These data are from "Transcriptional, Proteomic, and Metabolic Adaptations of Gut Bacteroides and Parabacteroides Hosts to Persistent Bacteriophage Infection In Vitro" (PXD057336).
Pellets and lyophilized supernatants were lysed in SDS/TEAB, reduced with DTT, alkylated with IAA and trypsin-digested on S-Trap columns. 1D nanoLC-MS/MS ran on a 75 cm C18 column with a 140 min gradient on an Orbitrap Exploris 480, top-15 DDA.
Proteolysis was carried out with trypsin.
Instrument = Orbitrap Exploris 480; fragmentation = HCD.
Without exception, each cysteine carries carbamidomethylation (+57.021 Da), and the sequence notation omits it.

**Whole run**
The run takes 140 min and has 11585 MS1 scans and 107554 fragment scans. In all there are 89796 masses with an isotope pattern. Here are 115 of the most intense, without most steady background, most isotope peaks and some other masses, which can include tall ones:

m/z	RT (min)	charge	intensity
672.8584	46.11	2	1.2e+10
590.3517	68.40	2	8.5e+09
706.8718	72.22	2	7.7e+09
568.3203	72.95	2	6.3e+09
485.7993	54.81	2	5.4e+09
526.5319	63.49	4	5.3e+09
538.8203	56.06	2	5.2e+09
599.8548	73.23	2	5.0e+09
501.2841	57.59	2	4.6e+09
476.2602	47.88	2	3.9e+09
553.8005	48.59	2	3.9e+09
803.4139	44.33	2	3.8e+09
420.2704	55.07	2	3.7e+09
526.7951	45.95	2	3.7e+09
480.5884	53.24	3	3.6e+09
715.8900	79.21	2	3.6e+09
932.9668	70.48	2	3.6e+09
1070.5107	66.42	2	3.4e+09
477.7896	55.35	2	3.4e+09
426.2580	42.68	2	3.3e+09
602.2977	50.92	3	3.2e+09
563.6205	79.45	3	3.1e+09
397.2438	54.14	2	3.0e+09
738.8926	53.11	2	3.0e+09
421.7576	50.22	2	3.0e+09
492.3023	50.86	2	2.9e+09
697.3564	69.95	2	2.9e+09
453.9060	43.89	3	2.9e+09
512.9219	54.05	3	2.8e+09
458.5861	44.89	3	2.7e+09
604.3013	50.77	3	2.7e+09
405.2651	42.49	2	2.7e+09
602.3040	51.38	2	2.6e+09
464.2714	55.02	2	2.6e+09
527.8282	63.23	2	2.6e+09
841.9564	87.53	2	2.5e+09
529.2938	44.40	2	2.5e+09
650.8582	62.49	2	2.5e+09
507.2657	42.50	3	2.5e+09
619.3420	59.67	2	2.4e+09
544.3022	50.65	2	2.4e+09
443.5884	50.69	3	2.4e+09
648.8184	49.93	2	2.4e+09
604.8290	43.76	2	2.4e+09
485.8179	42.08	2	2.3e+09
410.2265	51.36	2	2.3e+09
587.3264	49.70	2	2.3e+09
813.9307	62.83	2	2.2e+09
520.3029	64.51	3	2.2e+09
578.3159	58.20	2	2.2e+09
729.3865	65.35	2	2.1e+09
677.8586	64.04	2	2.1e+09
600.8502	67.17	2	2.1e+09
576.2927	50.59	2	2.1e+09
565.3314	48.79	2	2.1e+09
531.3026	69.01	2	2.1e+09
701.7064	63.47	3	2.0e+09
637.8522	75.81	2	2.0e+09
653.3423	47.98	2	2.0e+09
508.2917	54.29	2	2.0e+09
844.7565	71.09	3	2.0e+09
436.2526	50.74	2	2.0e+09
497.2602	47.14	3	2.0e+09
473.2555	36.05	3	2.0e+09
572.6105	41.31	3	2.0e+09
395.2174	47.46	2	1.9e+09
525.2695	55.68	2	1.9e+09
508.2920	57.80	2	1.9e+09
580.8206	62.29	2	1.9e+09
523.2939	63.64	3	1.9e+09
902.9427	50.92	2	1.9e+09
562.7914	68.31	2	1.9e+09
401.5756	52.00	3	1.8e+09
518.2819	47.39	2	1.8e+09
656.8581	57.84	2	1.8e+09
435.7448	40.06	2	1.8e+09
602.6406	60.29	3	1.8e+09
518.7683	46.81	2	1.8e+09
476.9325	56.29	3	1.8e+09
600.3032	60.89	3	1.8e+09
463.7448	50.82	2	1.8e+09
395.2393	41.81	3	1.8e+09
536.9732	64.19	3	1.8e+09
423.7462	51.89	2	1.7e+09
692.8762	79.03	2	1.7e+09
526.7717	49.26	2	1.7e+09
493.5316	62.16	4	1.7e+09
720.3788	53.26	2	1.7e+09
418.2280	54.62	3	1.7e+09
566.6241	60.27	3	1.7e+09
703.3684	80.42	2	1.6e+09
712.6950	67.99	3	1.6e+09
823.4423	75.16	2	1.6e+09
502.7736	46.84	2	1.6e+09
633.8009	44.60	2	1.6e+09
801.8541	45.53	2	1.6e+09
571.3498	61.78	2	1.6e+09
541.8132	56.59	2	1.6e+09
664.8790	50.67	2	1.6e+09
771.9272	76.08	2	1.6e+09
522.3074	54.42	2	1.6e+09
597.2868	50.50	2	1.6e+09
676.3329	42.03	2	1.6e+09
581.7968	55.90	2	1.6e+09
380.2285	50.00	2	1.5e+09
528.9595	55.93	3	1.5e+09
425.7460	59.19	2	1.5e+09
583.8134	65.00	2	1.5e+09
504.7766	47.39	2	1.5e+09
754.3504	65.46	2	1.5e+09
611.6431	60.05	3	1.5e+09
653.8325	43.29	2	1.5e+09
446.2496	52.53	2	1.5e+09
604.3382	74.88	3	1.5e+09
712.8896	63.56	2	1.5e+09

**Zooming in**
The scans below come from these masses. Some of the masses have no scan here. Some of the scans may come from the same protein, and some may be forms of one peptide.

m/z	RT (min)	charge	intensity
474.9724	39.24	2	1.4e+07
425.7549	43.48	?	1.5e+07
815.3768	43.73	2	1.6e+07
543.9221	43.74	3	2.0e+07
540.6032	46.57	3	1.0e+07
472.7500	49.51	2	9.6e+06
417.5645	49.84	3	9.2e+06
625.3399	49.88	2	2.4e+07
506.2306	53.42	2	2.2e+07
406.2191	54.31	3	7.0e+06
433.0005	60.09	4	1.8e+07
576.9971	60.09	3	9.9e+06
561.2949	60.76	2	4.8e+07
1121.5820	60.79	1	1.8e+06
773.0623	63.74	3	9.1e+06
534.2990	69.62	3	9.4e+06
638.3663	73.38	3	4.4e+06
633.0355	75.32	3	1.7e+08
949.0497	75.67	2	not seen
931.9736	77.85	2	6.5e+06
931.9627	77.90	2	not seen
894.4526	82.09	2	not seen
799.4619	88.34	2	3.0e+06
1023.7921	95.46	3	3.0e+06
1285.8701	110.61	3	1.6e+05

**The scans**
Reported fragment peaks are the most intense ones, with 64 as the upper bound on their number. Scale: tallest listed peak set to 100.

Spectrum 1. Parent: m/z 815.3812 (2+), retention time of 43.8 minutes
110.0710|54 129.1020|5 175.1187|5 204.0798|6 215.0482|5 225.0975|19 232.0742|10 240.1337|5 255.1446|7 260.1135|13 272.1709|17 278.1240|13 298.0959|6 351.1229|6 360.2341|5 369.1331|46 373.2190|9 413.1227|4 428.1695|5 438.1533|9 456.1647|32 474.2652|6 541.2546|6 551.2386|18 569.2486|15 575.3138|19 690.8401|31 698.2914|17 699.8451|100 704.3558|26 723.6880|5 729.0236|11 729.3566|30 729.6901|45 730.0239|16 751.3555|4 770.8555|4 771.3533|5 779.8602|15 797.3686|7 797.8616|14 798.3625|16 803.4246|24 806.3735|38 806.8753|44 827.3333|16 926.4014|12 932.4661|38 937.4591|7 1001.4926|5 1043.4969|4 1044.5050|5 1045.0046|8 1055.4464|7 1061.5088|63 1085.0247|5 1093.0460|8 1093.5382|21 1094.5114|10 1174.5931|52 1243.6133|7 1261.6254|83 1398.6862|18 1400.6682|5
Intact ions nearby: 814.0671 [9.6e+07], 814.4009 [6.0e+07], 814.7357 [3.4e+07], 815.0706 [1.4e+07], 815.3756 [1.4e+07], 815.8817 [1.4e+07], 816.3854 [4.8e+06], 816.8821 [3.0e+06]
Peak labels: 175.1187 is y1 +R; 272.1709 is y2 +P; 373.2190 is y3 +T; 474.2652 is y4 +T; 575.3138 is y5 +T; 704.3558 is y6 +E; 803.4246 is y7 +V; 932.4661 is y8 +E; 1061.5088 is y9 +E; 1174.5931 is y10 +L; 1261.6254 is y11 +S; 1398.6862 is y12 +H; 699.8451 is y12^2; 779.8602 is y13^2 +C; 232.0742 is b2 +AC; 369.1331 is b3 +H; 456.1647 is b4 +S; 569.2486 is b5 +L; 698.2914 is b6 +E; 827.3333 is b7 +E; 926.4014 is b8 +V; 1055.4464 is b9 +E; 255.1446 is y2-NH3; 1043.4969 is y9-H2O; 1243.6133 is y11-H2O; 690.8401 is y12-H2O^2; 770.8555 is y13-H2O^2; 771.3533 is y13-NH3^2; 351.1229 is b3-H2O; 438.1533 is b4-H2O; 551.2386 is b5-H2O; 204.0798 is a2; 428.1695 is a4; 541.2546 is a5; 806.3735 is p-H2O^2; 225.0975 is int. HS; 298.0959 is int. CH; 110.0710 is H immonium; 806.8753 is p-H2O^2 M+1
Leading candidate: ACHSLEEVETTTPR (high)

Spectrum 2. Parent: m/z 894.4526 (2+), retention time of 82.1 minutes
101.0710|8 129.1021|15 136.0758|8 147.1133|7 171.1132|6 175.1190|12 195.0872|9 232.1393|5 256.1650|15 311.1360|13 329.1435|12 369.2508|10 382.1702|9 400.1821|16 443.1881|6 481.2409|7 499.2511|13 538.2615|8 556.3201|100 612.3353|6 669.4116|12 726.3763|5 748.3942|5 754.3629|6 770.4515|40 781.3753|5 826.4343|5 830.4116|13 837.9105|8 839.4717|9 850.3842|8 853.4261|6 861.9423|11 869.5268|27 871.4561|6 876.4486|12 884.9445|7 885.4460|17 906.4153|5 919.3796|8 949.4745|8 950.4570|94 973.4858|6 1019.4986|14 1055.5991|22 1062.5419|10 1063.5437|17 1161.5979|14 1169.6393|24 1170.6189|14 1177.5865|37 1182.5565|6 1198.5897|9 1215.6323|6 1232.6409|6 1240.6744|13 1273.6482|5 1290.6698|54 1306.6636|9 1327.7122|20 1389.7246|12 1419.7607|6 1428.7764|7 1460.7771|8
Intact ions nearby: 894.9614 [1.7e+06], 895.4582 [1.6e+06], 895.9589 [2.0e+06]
Peak labels: 175.1190 is y1 +R; 232.1393 is y2 +G; 556.3201 is y5 +PNL; 669.4116 is y6 +I; 770.4515 is y7 +T; 869.5268 is y8 +V; 1055.5991 is y9 +W; 1169.6393 is y10 +N; 1240.6744 is y11 +A; 1327.7122 is y12 +S; 1428.7764 is y13 +T; 919.3796 is b9; 612.3353 is y11-NH3^2; 443.1881 is b5-H2O; 885.4460 is p-H2O^2
Leading candidate: SANSTSANWVTIPNLGR (high)
Apparently also in the isolation window: EAQAVLNIPVTDAYER [z=2] - 329.1435 is b3; 400.1821 is b4; 499.2511 is b5; 538.2615 is y4; 726.3763 is b7; 950.4570 is y8; 1063.5437 is y9; 1177.5865 is y10; 1290.6698 is y11; 1460.7771 is y13

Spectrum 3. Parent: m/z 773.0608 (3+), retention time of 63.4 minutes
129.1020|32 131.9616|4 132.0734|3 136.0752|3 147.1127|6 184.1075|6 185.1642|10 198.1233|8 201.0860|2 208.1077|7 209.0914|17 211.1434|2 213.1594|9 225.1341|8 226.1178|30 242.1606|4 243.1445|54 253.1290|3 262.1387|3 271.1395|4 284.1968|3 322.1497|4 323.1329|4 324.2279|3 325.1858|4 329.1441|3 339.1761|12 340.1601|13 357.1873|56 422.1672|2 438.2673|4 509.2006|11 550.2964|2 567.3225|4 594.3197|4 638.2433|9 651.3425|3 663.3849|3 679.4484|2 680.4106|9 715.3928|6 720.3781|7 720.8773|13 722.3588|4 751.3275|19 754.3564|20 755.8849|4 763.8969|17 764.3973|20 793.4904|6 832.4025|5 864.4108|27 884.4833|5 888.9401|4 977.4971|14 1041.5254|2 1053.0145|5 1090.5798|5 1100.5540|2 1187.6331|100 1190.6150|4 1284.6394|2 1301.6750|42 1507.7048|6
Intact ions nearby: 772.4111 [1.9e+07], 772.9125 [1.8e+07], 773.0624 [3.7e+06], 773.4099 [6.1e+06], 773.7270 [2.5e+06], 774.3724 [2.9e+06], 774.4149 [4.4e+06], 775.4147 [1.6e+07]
Peak labels: 147.1127 is y1 +K; 884.4833 is y8; 1100.5540 is y10 +SE; 1507.7048 is y13 +PM[+15.9949]Y; 754.3564 is y13^2; 832.4025 is y15^2 +GV; 888.9401 is y16^2 +I; 1053.0145 is y19^2 +AEQ; 213.1594 is b2 +VL; 284.1968 is b3 +A; 129.1020 is y1-H2O; 722.3588 is y13-CH4SO^2; 185.1642 is a2; 136.0752 is Y immonium
Leading candidate: VLAEQIGVPM[+15.9949]YSEPDSKNPVK (fairly high)
Apparently also in the isolation window: NKNPLIILESCDK [z=2] - 243.1445 is b2; 262.1387 is y2; 357.1873 is b3; 422.1672 is y3; 509.2006 is y4; 567.3225 is b5; 638.2433 is y5; 680.4106 is b6; 751.3275 is y6; 793.4904 is b7; 864.4108 is y7; 977.4971 is y8; 1090.5798 is y9; 1187.6331 is y10; 1301.6750 is y11

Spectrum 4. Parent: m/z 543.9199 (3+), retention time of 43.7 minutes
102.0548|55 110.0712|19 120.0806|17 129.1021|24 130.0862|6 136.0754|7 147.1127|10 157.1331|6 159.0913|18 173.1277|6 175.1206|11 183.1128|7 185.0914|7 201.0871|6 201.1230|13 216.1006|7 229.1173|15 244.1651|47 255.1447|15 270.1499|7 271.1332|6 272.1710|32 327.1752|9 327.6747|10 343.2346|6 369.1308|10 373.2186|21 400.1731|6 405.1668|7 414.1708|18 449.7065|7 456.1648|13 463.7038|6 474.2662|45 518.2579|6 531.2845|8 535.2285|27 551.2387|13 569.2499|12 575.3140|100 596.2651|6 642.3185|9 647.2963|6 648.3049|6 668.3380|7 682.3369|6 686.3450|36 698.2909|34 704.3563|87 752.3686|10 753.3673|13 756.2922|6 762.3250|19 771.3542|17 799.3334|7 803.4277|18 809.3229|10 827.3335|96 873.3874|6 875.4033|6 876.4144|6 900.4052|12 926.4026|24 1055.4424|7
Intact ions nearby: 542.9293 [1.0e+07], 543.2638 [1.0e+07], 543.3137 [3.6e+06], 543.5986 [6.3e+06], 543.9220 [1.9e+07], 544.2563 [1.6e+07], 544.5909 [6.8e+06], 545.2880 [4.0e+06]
Same neutral mass as scan 1, at another charge and at about the same time. The peaks in common include that scan's b9, y1, y2, y3, y4, y5, y6 and y7.
Peak labels: 175.1206 is y1 +R; 272.1710 is y2 +P; 373.2186 is y3 +T; 474.2662 is y4 +T; 575.3140 is y5 +T; 704.3563 is y6 +E; 803.4277 is y7 +V; 369.1308 is b3 +ACH; 456.1648 is b4 +S; 569.2499 is b5 +L; 698.2909 is b6 +E; 827.3335 is b7 +E; 414.1708 is b7^2; 926.4026 is b8 +V; 463.7038 is b8^2; 1055.4424 is b9 +E; 255.1447 is y2-NH3; 686.3450 is y6-H2O; 771.3542 is y13-NH3^2; 551.2387 is b5-H2O; 809.3229 is b7-H2O; 405.1668 is b7-H2O^2; 799.3334 is a7; 173.1277 is int. SL-CO; 183.1128 is int. SL-H2O; 201.1230 is int. SL; 229.1173 is int. EV; 102.0548 is E immonium; 110.0712 is H immonium
Leading candidate: ACHSLEEVETTTPR (high)
Apparently also in the isolation window: FGKNYAALDEDQQK [z=3] - 147.1127 is y1; 518.2579 is y4; 647.2963 is y5; 752.3686 is b7; 762.3250 is y6; 875.4033 is y7

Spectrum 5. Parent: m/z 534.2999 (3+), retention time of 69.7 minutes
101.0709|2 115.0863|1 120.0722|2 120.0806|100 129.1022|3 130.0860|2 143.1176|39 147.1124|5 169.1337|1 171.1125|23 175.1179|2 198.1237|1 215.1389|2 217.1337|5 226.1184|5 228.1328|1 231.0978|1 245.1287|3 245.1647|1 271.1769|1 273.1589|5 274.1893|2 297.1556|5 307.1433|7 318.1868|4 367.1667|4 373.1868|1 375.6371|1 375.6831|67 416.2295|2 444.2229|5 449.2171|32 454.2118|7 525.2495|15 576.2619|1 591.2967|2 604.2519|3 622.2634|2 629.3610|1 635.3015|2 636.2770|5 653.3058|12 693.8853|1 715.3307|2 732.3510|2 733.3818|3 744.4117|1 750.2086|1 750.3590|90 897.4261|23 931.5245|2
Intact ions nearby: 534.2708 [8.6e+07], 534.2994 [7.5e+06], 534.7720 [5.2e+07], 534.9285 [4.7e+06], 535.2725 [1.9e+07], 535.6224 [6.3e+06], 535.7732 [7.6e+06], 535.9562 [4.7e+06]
Peak labels: 175.1179 is y1 +R; 274.1893 is y2 +V; 931.5245 is y8; 629.3610 is y11^2 +INV; 693.8853 is y12^2 +E; 744.4117 is y13^2 +T; 215.1389 is b2 +IT
Leading candidate: ITEINVAETLKDVR (fairly high)
Apparently also in the isolation window: GIFPQAFCK [z=2] - 147.1124 is y1; 171.1125 is b2; 307.1433 is y2; 454.2118 is y3; 525.2495 is y4; 653.3058 is y5; 750.3590 is y6; 897.4261 is y7

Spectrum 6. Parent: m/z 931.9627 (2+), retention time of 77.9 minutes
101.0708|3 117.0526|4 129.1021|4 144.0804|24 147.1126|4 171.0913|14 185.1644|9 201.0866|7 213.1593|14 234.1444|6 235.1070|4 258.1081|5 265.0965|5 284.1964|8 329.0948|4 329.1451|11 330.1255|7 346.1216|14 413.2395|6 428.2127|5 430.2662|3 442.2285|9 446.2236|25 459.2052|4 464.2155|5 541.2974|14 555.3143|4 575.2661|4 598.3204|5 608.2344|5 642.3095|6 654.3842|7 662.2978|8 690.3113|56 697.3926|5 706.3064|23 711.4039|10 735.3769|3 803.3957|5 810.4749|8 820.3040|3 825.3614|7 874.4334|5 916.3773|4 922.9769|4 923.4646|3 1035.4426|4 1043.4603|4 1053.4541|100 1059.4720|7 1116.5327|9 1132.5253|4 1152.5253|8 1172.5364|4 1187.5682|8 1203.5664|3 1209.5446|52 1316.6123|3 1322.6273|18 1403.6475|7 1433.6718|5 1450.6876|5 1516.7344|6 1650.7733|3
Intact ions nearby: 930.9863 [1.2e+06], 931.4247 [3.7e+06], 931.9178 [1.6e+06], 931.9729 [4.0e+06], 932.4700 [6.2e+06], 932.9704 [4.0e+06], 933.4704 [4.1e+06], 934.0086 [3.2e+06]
Compared with scan 3, this peptide measures about 454.25 Da lighter. Recurring here: scan 3's b2, b3 and y1. Moved by the same mass: that scan's y13 to 1053.4541 (y9 here).
Peak labels: 147.1126 is y1 +K; 234.1444 is y2 +S; 446.2236 is y4 +PD; 575.2661 is y5 +E; 662.2978 is y6 +S; 825.3614 is y7 +Y; 1053.4541 is y9 +PM; 1152.5253 is y10 +V; 1209.5446 is y11 +G; 1322.6273 is y12 +I; 1450.6876 is y13 +Q; 1650.7733 is y15 +AE; 213.1593 is b2 +VL; 284.1964 is b3 +A; 413.2395 is b4 +E; 541.2974 is b5 +Q; 654.3842 is b6 +I; 711.4039 is b7 +G; 810.4749 is b8 +V; 129.1021 is y1-H2O; 428.2127 is y4-H2O; 1035.4426 is y9-H2O; 1433.6718 is y13-NH3; 185.1644 is a2; 201.0866 is int. AE; 258.1081 is int. EQ; 329.1451 is int. AEQ; 442.2285 is int. LAEQ; 608.2344 is int. PMYSE; 101.0708 is Q immonium
Leading candidate: VLAEQIGVPMYSEPDSK (high)

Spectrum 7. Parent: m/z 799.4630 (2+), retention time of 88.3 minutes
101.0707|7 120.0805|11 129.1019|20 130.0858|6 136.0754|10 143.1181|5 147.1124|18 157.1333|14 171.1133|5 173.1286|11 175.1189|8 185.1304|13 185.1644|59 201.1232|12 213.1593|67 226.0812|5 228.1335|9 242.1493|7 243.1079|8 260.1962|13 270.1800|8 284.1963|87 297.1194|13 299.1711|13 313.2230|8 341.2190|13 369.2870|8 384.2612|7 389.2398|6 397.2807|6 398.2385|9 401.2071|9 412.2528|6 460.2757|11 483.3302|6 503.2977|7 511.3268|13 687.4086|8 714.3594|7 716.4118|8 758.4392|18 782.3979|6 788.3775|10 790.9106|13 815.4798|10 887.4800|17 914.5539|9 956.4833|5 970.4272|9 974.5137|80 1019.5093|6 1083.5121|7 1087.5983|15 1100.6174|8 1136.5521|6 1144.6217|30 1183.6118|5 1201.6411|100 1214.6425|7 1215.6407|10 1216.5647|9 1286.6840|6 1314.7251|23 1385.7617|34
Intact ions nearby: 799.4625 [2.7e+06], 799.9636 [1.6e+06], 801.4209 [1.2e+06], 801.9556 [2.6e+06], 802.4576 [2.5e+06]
Peak labels: 147.1124 is y1 +K; 260.1962 is y2 +I; 389.2398 is y3 +E; 460.2757 is y4 +A; 687.4086 is y6 +NL; 758.4392 is y7 +A; 887.4800 is y8 +E; 974.5137 is y9 +S; 1087.5983 is y10 +I; 1144.6217 is y11 +G; 1201.6411 is y12 +G; 1314.7251 is y13 +L; 1385.7617 is y14 +A; 213.1593 is b2 +VI; 284.1963 is b3 +A; 397.2807 is b4 +L; 511.3268 is b6 +GG; 129.1019 is y1-H2O; 130.0858 is y1-NH3; 185.1644 is a2; 369.2870 is a4; 483.3302 is a6; 143.1181 is int. LG-CO; 171.1133 is int. LG; 173.1286 is int. IS-CO; 201.1232 is int. IS; 228.1335 is int. NL; 242.1493 is int. ALG; 299.1711 is int. ANL; 341.2190 is int. LGGI
Leading candidate: VIALGGISEANLAEIK (high)

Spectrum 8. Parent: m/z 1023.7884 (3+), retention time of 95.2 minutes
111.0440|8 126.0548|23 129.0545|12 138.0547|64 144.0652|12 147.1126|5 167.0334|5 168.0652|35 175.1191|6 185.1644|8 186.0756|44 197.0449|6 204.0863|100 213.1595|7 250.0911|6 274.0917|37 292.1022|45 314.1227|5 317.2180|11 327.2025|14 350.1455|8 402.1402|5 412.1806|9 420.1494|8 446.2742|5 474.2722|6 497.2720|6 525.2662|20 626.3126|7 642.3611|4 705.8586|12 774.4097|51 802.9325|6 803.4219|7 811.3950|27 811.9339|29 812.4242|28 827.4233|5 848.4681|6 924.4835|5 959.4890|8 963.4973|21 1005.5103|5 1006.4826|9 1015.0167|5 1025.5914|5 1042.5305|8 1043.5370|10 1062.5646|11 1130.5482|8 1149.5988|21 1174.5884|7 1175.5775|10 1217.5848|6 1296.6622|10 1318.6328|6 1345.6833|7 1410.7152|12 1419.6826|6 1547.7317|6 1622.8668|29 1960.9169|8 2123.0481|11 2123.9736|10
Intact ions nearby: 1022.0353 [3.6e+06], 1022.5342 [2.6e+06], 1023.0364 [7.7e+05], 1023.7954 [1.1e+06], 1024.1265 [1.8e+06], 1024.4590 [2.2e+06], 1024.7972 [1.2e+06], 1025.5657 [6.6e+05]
Peak labels: nothing assigned
Leading candidate: no peptide assigned

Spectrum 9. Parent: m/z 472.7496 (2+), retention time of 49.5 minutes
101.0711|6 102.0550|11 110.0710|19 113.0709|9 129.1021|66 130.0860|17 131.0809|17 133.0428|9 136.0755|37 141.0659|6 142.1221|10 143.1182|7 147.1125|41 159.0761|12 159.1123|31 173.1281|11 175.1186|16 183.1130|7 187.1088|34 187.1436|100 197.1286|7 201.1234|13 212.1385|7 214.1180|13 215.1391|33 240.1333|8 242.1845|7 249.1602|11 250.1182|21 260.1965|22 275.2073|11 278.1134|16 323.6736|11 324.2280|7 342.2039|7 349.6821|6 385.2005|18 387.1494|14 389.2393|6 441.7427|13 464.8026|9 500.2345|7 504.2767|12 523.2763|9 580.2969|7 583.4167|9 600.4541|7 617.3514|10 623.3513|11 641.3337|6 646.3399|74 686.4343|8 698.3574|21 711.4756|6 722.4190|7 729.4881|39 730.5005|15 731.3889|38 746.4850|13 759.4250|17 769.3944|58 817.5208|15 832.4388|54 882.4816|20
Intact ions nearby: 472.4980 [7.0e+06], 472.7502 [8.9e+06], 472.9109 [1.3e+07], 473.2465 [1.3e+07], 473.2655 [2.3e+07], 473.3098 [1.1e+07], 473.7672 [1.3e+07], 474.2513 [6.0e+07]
Peak labels: nothing assigned
Leading candidate: not identified
Seems to contain ions of: GTVNYIAGHTLDR [z=3] - 159.0761 is b2; 175.1186 is y1; 504.2767 is y4; 641.3337 is y5; 698.3574 is y6; 769.3944 is y7; 882.4816 is y8

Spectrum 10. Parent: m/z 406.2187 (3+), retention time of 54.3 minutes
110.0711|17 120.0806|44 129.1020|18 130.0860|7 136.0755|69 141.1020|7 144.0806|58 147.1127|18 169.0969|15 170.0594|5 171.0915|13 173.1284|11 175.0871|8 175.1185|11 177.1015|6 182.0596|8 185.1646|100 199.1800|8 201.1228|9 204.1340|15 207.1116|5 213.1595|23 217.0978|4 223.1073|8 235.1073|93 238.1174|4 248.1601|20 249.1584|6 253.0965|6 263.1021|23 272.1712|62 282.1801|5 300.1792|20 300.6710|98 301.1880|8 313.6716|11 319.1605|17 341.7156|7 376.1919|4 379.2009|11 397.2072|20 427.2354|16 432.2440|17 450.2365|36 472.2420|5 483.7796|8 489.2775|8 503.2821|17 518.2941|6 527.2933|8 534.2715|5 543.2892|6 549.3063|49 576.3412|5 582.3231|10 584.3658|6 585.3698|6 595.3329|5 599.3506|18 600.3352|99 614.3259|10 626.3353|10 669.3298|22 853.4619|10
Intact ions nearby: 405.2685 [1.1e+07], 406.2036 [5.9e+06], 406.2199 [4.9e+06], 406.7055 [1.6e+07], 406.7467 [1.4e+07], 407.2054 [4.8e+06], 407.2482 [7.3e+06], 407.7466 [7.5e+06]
Peak labels: 175.1185 is y1 +R; 376.1919 is y3 +NS; 489.2775 is y4 +L; 626.3353 is y5 +H; 313.6716 is y5^2; 853.4619 is y8 +GGI; 427.2354 is y8^2; 483.7796 is y9^2 +L; 527.2933 is y10^2 +S; 223.1073 is a2; 110.0711 is H immonium; 136.0755 is Y immonium
Leading candidate: YSLGGIHLNSR (fairly high)

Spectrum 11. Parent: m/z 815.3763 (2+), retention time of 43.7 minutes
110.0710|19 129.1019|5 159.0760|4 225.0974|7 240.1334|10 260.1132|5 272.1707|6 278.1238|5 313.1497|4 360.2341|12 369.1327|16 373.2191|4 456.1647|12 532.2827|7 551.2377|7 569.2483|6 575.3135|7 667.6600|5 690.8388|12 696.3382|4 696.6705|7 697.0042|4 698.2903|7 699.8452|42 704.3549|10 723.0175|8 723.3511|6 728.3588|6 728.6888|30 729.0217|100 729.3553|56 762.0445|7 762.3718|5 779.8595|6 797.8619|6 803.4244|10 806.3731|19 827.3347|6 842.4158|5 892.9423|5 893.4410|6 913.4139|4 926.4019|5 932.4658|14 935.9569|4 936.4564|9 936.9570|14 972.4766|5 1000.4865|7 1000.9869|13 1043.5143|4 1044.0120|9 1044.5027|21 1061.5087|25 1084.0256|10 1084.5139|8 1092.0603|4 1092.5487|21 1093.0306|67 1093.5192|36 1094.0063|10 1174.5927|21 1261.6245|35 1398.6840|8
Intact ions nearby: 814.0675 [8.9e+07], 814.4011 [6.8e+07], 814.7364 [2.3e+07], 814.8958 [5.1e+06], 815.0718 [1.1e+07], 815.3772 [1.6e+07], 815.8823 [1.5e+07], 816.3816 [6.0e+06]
Same neutral mass as scan 4, at another charge and at about the same time. The peaks in common include that scan's b6, b7, b8, y2, y3, y5, y6 and y7.
Peak labels: 272.1707 is y2 +PR; 373.2191 is y3 +T; 575.3135 is y5 +TT; 704.3549 is y6 +E; 803.4244 is y7 +V; 932.4658 is y8 +E; 1061.5087 is y9 +E; 1174.5927 is y10 +L; 1261.6245 is y11 +S; 1398.6840 is y12 +H; 699.8452 is y12^2; 779.8595 is y13^2 +C; 369.1327 is b3 +ACH; 456.1647 is b4 +S; 569.2483 is b5 +L; 698.2903 is b6 +E; 827.3347 is b7 +E; 926.4019 is b8 +V; 690.8388 is y12-H2O^2; 551.2377 is b5-H2O; 806.3731 is p-H2O^2; 110.0710 is H immonium
Leading candidate: ACHSLEEVETTTPR (high)

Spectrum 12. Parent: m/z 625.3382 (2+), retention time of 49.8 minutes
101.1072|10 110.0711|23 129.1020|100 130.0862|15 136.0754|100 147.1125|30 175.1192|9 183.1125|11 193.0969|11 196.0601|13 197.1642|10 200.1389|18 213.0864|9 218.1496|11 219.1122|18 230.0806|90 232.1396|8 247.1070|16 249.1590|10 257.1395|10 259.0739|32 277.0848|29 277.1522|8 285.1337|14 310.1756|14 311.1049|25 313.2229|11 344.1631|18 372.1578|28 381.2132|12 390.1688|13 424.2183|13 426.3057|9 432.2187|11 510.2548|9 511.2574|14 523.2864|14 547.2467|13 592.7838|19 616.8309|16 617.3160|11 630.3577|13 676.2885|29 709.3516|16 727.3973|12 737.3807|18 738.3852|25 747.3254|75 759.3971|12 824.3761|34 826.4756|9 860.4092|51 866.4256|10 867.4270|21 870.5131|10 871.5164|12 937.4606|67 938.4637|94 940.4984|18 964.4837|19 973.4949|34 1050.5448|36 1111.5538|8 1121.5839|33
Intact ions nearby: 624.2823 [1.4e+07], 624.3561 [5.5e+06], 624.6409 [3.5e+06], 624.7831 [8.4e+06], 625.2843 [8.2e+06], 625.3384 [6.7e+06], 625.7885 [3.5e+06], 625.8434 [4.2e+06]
Peak labels: 147.1125 is y1 +K; 310.1756 is y2 +Y; 424.2183 is y3 +N; 523.2864 is y4 +V; 709.3516 is y6 +AD; 824.3761 is y7 +D; 937.4606 is y8 +L; 1050.5448 is y9 +L; 1121.5839 is y10 +A; 200.1389 is b2 +KA; 313.2229 is b3 +L; 426.3057 is b4 +L; 727.3973 is b7 +DAD; 129.1020 is y1-H2O; 130.0862 is y1-NH3; 183.1125 is b2-NH3; 101.1072 is a1; 616.8309 is p-NH3^2; 136.0754 is Y immonium
Leading candidate: KALLDADVNYK (fairly high)
Apparently also in the isolation window: EM[+15.9949]ILAEDAEGR [z=2] - 175.1192 is y1; 232.1396 is y2; 277.0848 is b2; 390.1688 is b3; 432.2187 is y4; 547.2467 is y5; 676.2885 is y6; 747.3254 is y7; 860.4092 is y8; 973.4949 is y9

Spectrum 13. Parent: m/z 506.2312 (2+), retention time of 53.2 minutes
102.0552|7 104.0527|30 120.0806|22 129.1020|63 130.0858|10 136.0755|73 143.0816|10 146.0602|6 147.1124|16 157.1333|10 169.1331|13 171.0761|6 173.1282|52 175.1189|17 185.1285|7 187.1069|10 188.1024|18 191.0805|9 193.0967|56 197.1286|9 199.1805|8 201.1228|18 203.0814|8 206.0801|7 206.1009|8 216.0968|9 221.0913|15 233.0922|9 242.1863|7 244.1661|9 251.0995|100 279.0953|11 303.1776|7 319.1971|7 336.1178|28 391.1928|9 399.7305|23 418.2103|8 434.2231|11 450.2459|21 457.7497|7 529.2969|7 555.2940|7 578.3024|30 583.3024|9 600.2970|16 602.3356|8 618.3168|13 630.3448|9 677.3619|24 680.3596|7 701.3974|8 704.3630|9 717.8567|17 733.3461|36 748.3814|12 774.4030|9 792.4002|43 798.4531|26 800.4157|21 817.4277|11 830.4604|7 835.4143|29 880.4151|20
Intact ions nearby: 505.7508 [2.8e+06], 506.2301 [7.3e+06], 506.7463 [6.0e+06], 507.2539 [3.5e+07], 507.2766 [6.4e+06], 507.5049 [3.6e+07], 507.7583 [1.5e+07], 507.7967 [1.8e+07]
Peak labels: 175.1189 is y1 +R; 391.1928 is y3 +SE; 618.3168 is y5 +NL; 733.3461 is y6 +D; 880.4151 is y7 +F; 102.0552 is E immonium; 104.0527 is M immonium; 120.0806 is F immonium
Leading candidate: MFDNLSER (fairly high)

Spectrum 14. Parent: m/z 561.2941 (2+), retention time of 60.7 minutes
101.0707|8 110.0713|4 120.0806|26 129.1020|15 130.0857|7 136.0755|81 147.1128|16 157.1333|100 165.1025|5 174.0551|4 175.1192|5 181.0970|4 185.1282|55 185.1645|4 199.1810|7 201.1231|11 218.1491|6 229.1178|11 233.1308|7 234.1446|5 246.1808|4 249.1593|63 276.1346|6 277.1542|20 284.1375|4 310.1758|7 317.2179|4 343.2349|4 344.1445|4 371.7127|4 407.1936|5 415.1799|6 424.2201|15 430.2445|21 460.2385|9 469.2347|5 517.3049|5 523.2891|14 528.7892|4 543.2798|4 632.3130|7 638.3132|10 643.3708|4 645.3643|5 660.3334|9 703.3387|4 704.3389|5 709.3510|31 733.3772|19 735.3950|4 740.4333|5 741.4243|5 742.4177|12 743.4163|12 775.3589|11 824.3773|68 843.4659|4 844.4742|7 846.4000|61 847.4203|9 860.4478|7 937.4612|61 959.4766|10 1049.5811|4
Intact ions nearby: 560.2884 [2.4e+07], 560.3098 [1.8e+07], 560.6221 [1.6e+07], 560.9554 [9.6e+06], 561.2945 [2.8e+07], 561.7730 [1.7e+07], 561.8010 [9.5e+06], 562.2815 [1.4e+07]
Against scan 12, this peptide measures about 128.09 Da lighter. The peaks in common include scan 12's y1, y2, y3, y4, y6, y7 and y8. Moved by the same mass: scan 12's b3 to 185.1282 (b2 here).
Peak labels: 147.1128 is y1 +K; 310.1758 is y2 +Y; 424.2201 is y3 +N; 523.2891 is y4 +V; 638.3132 is y5 +D; 709.3510 is y6 +A; 824.3773 is y7 +D; 937.4612 is y8 +L; 469.2347 is y8^2; 185.1282 is b2 +AL; 129.1020 is y1-H2O; 130.0857 is y1-NH3; 407.1936 is y3-NH3; 157.1333 is a2; 201.1231 is int. LD-CO; 229.1178 is int. LD; 415.1799 is int. LDAD; 136.0755 is Y immonium
Leading candidate: ALLDADVNYK (high)
Apparently also in the isolation window: YLADTEPWK [z=2] - 277.1542 is b2; 430.2445 is y3; 660.3334 is y5; 775.3589 is y6; 846.4000 is y7; 959.4766 is y8

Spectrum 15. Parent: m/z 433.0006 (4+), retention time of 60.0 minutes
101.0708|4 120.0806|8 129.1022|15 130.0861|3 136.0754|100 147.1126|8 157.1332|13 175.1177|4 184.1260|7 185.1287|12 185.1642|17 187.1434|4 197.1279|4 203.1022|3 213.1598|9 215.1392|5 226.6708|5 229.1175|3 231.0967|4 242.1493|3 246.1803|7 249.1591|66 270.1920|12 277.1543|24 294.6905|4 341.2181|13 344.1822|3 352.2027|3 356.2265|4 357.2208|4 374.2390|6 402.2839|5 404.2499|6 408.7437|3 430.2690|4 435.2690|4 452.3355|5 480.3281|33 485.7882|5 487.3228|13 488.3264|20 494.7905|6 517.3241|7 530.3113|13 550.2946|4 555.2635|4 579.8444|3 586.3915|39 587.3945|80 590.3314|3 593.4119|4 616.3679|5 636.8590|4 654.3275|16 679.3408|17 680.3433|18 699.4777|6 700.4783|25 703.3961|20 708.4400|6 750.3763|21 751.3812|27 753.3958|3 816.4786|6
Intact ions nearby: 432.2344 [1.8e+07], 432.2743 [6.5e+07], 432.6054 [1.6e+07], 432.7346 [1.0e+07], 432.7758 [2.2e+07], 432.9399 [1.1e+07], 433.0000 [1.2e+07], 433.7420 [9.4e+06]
Peak labels: 147.1126 is y1 +K; 402.2839 is y3 +VR; 430.2690 is y7^2; 494.7905 is y8^2 +E; 530.3113 is y9^2 +A; 579.8444 is y10^2 +V; 636.8590 is y11^2 +N; 215.1392 is b2 +IT; 344.1822 is b3 +E; 129.1022 is y1-H2O; 130.0861 is y1-NH3; 485.7882 is y8-H2O^2; 197.1279 is b2-H2O; 187.1434 is a2
Leading candidate: ITEINVAETLKDVRK (fairly high)
Apparently also in the isolation window: RLPILDAIKEK [z=3] - 270.1920 is b2; 404.2499 is y3; 480.3281 is b4; 593.4119 is b5; 703.3961 is y6; 708.4400 is b6; 816.4786 is y7

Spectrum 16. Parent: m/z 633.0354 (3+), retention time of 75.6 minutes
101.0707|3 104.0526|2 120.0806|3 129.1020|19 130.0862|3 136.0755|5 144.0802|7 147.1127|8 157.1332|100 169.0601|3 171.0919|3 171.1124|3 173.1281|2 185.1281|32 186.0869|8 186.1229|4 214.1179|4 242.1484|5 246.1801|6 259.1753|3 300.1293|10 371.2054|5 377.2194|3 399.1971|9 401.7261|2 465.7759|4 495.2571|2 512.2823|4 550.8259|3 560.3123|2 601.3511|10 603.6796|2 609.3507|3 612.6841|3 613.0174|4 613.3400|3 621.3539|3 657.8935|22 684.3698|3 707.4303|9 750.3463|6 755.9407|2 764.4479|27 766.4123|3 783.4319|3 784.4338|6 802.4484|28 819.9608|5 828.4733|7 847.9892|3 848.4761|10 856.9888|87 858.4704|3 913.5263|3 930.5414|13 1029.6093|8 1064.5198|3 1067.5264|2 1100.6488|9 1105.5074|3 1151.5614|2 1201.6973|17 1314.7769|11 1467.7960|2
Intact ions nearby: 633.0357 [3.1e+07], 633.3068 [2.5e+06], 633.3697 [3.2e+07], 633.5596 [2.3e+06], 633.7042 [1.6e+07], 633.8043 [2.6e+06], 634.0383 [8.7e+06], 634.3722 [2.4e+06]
Peak labels: 147.1127 is y1 +K; 246.1801 is y2 +V; 377.2194 is y3 +M; 802.4484 is y7; 401.7261 is y7^2; 930.5414 is y8 +K; 465.7759 is y8^2; 1029.6093 is y9 +V; 1100.6488 is y10 +A; 550.8259 is y10^2; 1201.6973 is y11 +T; 601.3511 is y11^2; 1314.7769 is y12 +L; 657.8935 is y12^2; 707.4303 is y13^2 +V; 764.4479 is y14^2 +N; 828.4733 is y15^2 +Q; 856.9888 is y16^2 +G; 913.5263 is y17^2 +I; 185.1281 is b2 +AI; 242.1484 is b3 +G; 129.1020 is y1-H2O; 130.0862 is y1-NH3; 784.4338 is y7-H2O; 755.9407 is y14-NH3^2; 819.9608 is y15-NH3^2; 847.9892 is y16-H2O^2; 848.4761 is y16-NH3^2; 157.1332 is a2; 171.1124 is int. IG; 186.0869 is int. GQ; 186.1229 is int. NV-CO; 214.1179 is int. NV; 300.1293 is int. GQN; 399.1971 is int. GQNV; 101.0707 is Q immonium; 104.0526 is M immonium
Leading candidate: AIGQNVLTAVKPSQLMVK (low); alternatively ALGQNVLTAVKPSQLMVK (low)
Mass alone cannot separate the I and L versions.

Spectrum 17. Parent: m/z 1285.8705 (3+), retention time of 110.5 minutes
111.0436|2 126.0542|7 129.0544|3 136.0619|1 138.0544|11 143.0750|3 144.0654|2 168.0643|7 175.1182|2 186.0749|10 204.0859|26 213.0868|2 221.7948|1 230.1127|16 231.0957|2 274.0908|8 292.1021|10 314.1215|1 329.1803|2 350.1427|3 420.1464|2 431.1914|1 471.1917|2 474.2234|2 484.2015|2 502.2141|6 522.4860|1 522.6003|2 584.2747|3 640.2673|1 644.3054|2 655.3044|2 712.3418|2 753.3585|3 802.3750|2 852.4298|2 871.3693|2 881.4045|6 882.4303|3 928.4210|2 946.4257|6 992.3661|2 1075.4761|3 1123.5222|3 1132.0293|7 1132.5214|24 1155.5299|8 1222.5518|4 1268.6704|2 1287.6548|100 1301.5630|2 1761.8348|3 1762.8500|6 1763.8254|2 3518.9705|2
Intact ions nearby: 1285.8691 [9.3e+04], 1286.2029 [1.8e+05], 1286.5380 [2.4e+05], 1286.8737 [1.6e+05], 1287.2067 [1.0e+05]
Peak labels: nothing assigned
Leading candidate: unassigned

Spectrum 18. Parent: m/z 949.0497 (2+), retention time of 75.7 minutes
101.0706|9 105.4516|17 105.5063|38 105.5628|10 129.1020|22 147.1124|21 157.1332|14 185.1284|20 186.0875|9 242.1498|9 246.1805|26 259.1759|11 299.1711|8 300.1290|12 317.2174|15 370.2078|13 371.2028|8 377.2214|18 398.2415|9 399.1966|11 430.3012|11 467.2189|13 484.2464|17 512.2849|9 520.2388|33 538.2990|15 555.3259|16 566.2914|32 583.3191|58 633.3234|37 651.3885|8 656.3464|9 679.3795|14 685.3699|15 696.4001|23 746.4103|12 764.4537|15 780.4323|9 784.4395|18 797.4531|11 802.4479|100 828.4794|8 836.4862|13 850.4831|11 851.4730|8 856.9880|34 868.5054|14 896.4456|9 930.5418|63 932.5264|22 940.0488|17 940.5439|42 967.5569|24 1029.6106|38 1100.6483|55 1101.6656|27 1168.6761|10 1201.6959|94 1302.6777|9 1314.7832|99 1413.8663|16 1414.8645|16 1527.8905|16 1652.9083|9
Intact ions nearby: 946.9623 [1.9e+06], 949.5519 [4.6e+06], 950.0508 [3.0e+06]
Peak labels: 147.1124 is y1 +K; 246.1805 is y2 +V; 377.2214 is y3 +M; 802.4479 is y7; 930.5418 is y8 +K; 1029.6106 is y9 +V; 1100.6483 is y10 +A; 1201.6959 is y11 +T; 1314.7832 is y12 +L; 1527.8905 is y14 +NV; 764.4537 is y14^2; 828.4794 is y15^2 +Q; 856.9880 is y16^2 +G; 185.1284 is b2 +AI; 242.1498 is b3 +G; 370.2078 is b4 +Q; 484.2464 is b5 +N; 583.3191 is b6 +V; 696.4001 is b7 +L; 797.4531 is b8 +T; 967.5569 is b10 +AV; 129.1020 is y1-H2O; 784.4395 is y7-H2O; 566.2914 is b6-NH3; 679.3795 is b7-NH3; 850.4831 is b9-H2O; 157.1332 is a2; 555.3259 is a6; 940.0488 is p-H2O^2; 940.5439 is p-NH3^2; 186.0875 is int. GQ; 299.1711 is int. IGQ; 300.1290 is int. GQN; 399.1966 is int. GQNV; 656.3464 is int. PSQLMV; 101.0706 is Q immonium
Leading candidate: AIGQNVLTAVKPSQLMVK (low); alternatively ALGQNVLTAVKPSQLMVK (low)
Mass alone cannot separate the I and L versions.

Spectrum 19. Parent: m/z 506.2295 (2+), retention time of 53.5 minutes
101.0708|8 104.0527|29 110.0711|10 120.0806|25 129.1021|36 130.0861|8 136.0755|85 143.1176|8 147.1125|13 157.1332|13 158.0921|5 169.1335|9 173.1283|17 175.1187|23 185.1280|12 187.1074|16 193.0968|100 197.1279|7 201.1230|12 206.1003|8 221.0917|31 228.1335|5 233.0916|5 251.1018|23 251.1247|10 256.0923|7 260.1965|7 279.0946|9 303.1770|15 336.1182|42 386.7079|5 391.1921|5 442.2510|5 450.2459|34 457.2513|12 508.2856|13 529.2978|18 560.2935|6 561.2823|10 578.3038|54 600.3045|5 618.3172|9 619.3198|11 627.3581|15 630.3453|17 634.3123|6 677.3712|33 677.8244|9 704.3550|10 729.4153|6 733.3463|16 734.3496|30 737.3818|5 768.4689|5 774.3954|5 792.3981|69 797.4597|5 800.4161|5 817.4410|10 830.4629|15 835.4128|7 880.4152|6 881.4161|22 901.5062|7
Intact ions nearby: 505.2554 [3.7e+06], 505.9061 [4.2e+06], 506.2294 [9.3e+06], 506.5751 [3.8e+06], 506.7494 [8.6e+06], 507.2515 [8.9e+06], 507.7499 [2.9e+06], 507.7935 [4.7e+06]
The same precursor as scan 13 and at about the same time. The peaks in common include scan 13's y1, y3, y5, y6 and y7.
Peak labels: 175.1187 is y1 +R; 391.1921 is y3 +SE; 618.3172 is y5 +NL; 733.3463 is y6 +D; 880.4152 is y7 +F; 158.0921 is y1-NH3; 600.3045 is y5-H2O; 104.0527 is M immonium; 120.0806 is F immonium
Leading candidate: MFDNLSER (fairly high)

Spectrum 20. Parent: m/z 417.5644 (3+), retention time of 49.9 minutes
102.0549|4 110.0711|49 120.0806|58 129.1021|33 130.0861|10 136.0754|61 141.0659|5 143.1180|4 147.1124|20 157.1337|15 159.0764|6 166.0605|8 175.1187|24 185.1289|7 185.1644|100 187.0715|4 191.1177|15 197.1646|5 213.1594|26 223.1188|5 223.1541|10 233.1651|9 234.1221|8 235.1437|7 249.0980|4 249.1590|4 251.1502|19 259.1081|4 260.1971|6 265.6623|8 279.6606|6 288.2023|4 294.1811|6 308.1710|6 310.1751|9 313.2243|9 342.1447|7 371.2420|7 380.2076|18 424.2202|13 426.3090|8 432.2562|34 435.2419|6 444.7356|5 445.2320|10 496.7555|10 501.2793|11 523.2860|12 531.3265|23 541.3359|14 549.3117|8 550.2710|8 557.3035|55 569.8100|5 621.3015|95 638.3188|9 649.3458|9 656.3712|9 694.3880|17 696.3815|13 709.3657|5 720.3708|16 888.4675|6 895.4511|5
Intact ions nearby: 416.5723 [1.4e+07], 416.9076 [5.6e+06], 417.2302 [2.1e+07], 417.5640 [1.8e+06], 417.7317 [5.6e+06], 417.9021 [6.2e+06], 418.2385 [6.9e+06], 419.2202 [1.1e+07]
Peak labels: 147.1124 is y1 +K; 310.1751 is y2 +Y; 424.2202 is y3 +N; 523.2860 is y4 +V; 638.3188 is y5 +D; 313.2243 is b3 +KAL; 426.3090 is b4 +L; 541.3359 is b5 +D; 129.1021 is y1-H2O; 130.0861 is y1-NH3; 136.0754 is Y immonium
Leading candidate: KALLDADVNYK selected as M+1 (high)

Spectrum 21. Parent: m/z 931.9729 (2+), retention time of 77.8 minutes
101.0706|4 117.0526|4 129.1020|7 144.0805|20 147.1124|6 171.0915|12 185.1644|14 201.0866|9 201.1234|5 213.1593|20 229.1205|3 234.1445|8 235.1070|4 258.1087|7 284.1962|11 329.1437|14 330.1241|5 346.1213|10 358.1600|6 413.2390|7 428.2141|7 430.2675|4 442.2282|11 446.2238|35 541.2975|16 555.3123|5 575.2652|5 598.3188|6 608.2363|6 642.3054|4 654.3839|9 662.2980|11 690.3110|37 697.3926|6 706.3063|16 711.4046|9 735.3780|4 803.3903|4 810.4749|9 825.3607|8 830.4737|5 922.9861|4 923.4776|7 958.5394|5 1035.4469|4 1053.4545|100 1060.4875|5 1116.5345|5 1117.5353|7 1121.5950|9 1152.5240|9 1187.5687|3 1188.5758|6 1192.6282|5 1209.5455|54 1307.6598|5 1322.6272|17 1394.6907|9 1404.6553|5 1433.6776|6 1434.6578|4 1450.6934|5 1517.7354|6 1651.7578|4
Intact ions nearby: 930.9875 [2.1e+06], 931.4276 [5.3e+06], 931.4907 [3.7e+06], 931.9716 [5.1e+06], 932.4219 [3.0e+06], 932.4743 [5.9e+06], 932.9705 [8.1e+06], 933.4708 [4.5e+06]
Same precursor as scan 6 and at about the same time. The peaks in common include scan 6's y5, y6, y7, y9, y10, y11, y12 and y13.
Peak labels: 147.1124 is y1 +K; 234.1445 is y2 +S; 446.2238 is y4 +PD; 575.2652 is y5 +E; 662.2980 is y6 +S; 825.3607 is y7 +Y; 1053.4545 is y9 +PM; 1152.5240 is y10 +V; 1209.5455 is y11 +G; 1322.6272 is y12 +I; 1450.6934 is y13 +Q; 213.1593 is b2 +VL; 284.1962 is b3 +A; 413.2390 is b4 +E; 541.2975 is b5 +Q; 654.3839 is b6 +I; 711.4046 is b7 +G; 810.4749 is b8 +V; 129.1020 is y1-H2O; 428.2141 is y4-H2O; 1035.4469 is y9-H2O; 185.1644 is a2; 201.0866 is int. AE; 258.1087 is int. EQ; 329.1437 is int. AEQ; 442.2282 is int. LAEQ; 608.2363 is int. PMYSE; 101.0706 is Q immonium
Leading candidate: VLAEQIGVPMYSEPDSK (fairly high)

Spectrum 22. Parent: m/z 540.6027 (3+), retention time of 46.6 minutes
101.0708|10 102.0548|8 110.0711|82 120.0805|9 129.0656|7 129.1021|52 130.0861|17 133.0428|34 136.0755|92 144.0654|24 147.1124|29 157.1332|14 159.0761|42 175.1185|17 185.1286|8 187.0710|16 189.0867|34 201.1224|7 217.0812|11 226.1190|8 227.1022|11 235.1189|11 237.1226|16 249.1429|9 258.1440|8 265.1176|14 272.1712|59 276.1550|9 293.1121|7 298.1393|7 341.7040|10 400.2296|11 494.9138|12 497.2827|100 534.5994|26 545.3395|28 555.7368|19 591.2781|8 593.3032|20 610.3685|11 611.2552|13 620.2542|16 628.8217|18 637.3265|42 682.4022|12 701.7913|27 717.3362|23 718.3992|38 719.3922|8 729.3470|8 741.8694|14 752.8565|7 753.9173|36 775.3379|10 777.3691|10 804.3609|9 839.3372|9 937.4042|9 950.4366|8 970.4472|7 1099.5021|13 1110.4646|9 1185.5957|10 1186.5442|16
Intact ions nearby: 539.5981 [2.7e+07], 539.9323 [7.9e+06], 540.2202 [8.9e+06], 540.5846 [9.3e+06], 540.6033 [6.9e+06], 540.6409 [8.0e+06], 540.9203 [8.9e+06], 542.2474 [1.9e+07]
Peak labels: 175.1185 is y1 +R; 545.3395 is y5; 682.4022 is y6 +H; 341.7040 is y6^2; 1185.5957 is y10; 593.3032 is y10^2; 628.8217 is y11^2 +A; 741.8694 is y13^2 +PE; 494.9138 is y13^3; 235.1189 is b2 +HP; 775.3379 is b7; 534.5994 is p-H2O^3; 298.1393 is int. PEA; 102.0548 is E immonium; 110.0711 is H immonium; 136.0755 is Y immonium
Leading candidate: HPEAPENYHGLLSR (high)

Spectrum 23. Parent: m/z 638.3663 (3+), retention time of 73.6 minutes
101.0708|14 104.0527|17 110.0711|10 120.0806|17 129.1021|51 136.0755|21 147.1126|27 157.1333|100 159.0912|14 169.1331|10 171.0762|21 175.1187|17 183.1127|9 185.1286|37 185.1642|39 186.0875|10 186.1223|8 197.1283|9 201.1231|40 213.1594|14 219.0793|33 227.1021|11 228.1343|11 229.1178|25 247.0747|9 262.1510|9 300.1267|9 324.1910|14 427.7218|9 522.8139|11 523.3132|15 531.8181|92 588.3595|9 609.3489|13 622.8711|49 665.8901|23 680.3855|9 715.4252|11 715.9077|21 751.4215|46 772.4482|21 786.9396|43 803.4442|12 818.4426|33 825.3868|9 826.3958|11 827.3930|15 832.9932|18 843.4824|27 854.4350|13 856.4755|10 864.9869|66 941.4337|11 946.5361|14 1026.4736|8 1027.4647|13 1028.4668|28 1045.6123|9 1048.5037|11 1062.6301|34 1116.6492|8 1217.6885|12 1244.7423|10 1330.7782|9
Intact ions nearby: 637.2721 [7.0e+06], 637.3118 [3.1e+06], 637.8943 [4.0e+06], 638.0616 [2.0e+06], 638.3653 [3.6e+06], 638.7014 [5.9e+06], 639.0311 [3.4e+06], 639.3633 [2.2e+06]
Peak labels: 147.1126 is y1 +K; 818.4426 is y7; 946.5361 is y8 +K; 1045.6123 is y9 +V; 523.3132 is y9^2; 1116.6492 is y10 +A; 1217.6885 is y11 +T; 609.3489 is y11^2; 1330.7782 is y12 +L; 665.8901 is y12^2; 715.4252 is y13^2 +V; 772.4482 is y14^2 +N; 864.9869 is y16^2 +GQ; 185.1286 is b2 +AI; 129.1021 is y1-H2O; 832.9932 is y16-CH4SO^2; 856.4755 is y16-NH3^2; 157.1333 is a2; 101.0708 is Q immonium; 104.0527 is M immonium
Leading candidate: AIGQNVLTAVKPSQLM[+15.9949]VK (low); alternatively ALGQNVLTAVKPSQLM[+15.9949]VK (low)
Mass alone cannot separate the I and L versions.

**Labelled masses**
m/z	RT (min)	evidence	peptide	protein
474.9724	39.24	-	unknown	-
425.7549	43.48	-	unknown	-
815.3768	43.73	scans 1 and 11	ACHSLEEVETTTPR	Thiamine phosphate synthase (A0A412XZQ4)
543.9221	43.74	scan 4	ACHSLEEVETTTPR	Thiamine phosphate synthase (A0A412XZQ4)
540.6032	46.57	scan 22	HPEAPENYHGLLSR	Thiamine phosphate synthase (A0A412XZQ4)
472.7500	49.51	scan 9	unknown	-
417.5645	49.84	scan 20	KALLDADVNYK selected as M+1	ffh
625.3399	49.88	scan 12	KALLDADVNYK	ffh
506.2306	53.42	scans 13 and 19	MFDNLSER	ffh
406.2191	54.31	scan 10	YSLGGIHLNSR	Thiamine phosphate synthase (A0A412XZQ4)
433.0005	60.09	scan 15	ITEINVAETLKDVRK	ffh
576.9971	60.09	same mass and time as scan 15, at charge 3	ITEINVAETLKDVRK	ffh
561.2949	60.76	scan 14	ALLDADVNYK	ffh
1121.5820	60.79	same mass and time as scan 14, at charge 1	ALLDADVNYK	ffh
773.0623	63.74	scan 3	VLAEQIGVPM[+15.9949]YSEPDSKNPVK	a variant or close relative of ffh
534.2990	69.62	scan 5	ITEINVAETLKDVR	ffh
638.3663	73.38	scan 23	AIGQNVLTAVKPSQLM[+15.9949]VK (I or L uncertain)	ffh
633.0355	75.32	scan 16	AIGQNVLTAVKPSQLMVK (I or L uncertain)	ffh
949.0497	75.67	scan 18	AIGQNVLTAVKPSQLMVK (I or L uncertain)	ffh
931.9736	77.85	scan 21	VLAEQIGVPMYSEPDSK	a variant or close relative of ffh
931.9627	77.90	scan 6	VLAEQIGVPMYSEPDSK	a variant or close relative of ffh
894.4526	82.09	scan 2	SANSTSANWVTIPNLGR	Gylcosyl hydrolase 115 C-terminal domain-containing protein (A0A6N2WHK4)
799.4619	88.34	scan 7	VIALGGISEANLAEIK	Thiamine phosphate synthase (A0A412XZQ4)
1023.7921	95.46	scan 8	unknown	-
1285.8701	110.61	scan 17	unknown	-

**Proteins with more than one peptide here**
- Scans 1, 4, 7, 10, 11 and 22: 4 peptides of Thiamine phosphate synthase (DWW10_18370, A0A412XZQ4, Bacteroides intestinalis). These scans cover residues 69-107 and 147-162 of its 200 residues.
- Scans 3, 5, 6, 12, 13, 14, 15, 16, 18, 19, 20, 21 and 23: 8 peptides of Signal recognition particle protein (ffh, A0A139KM24, Bacteroides intestinalis) or of its close relatives.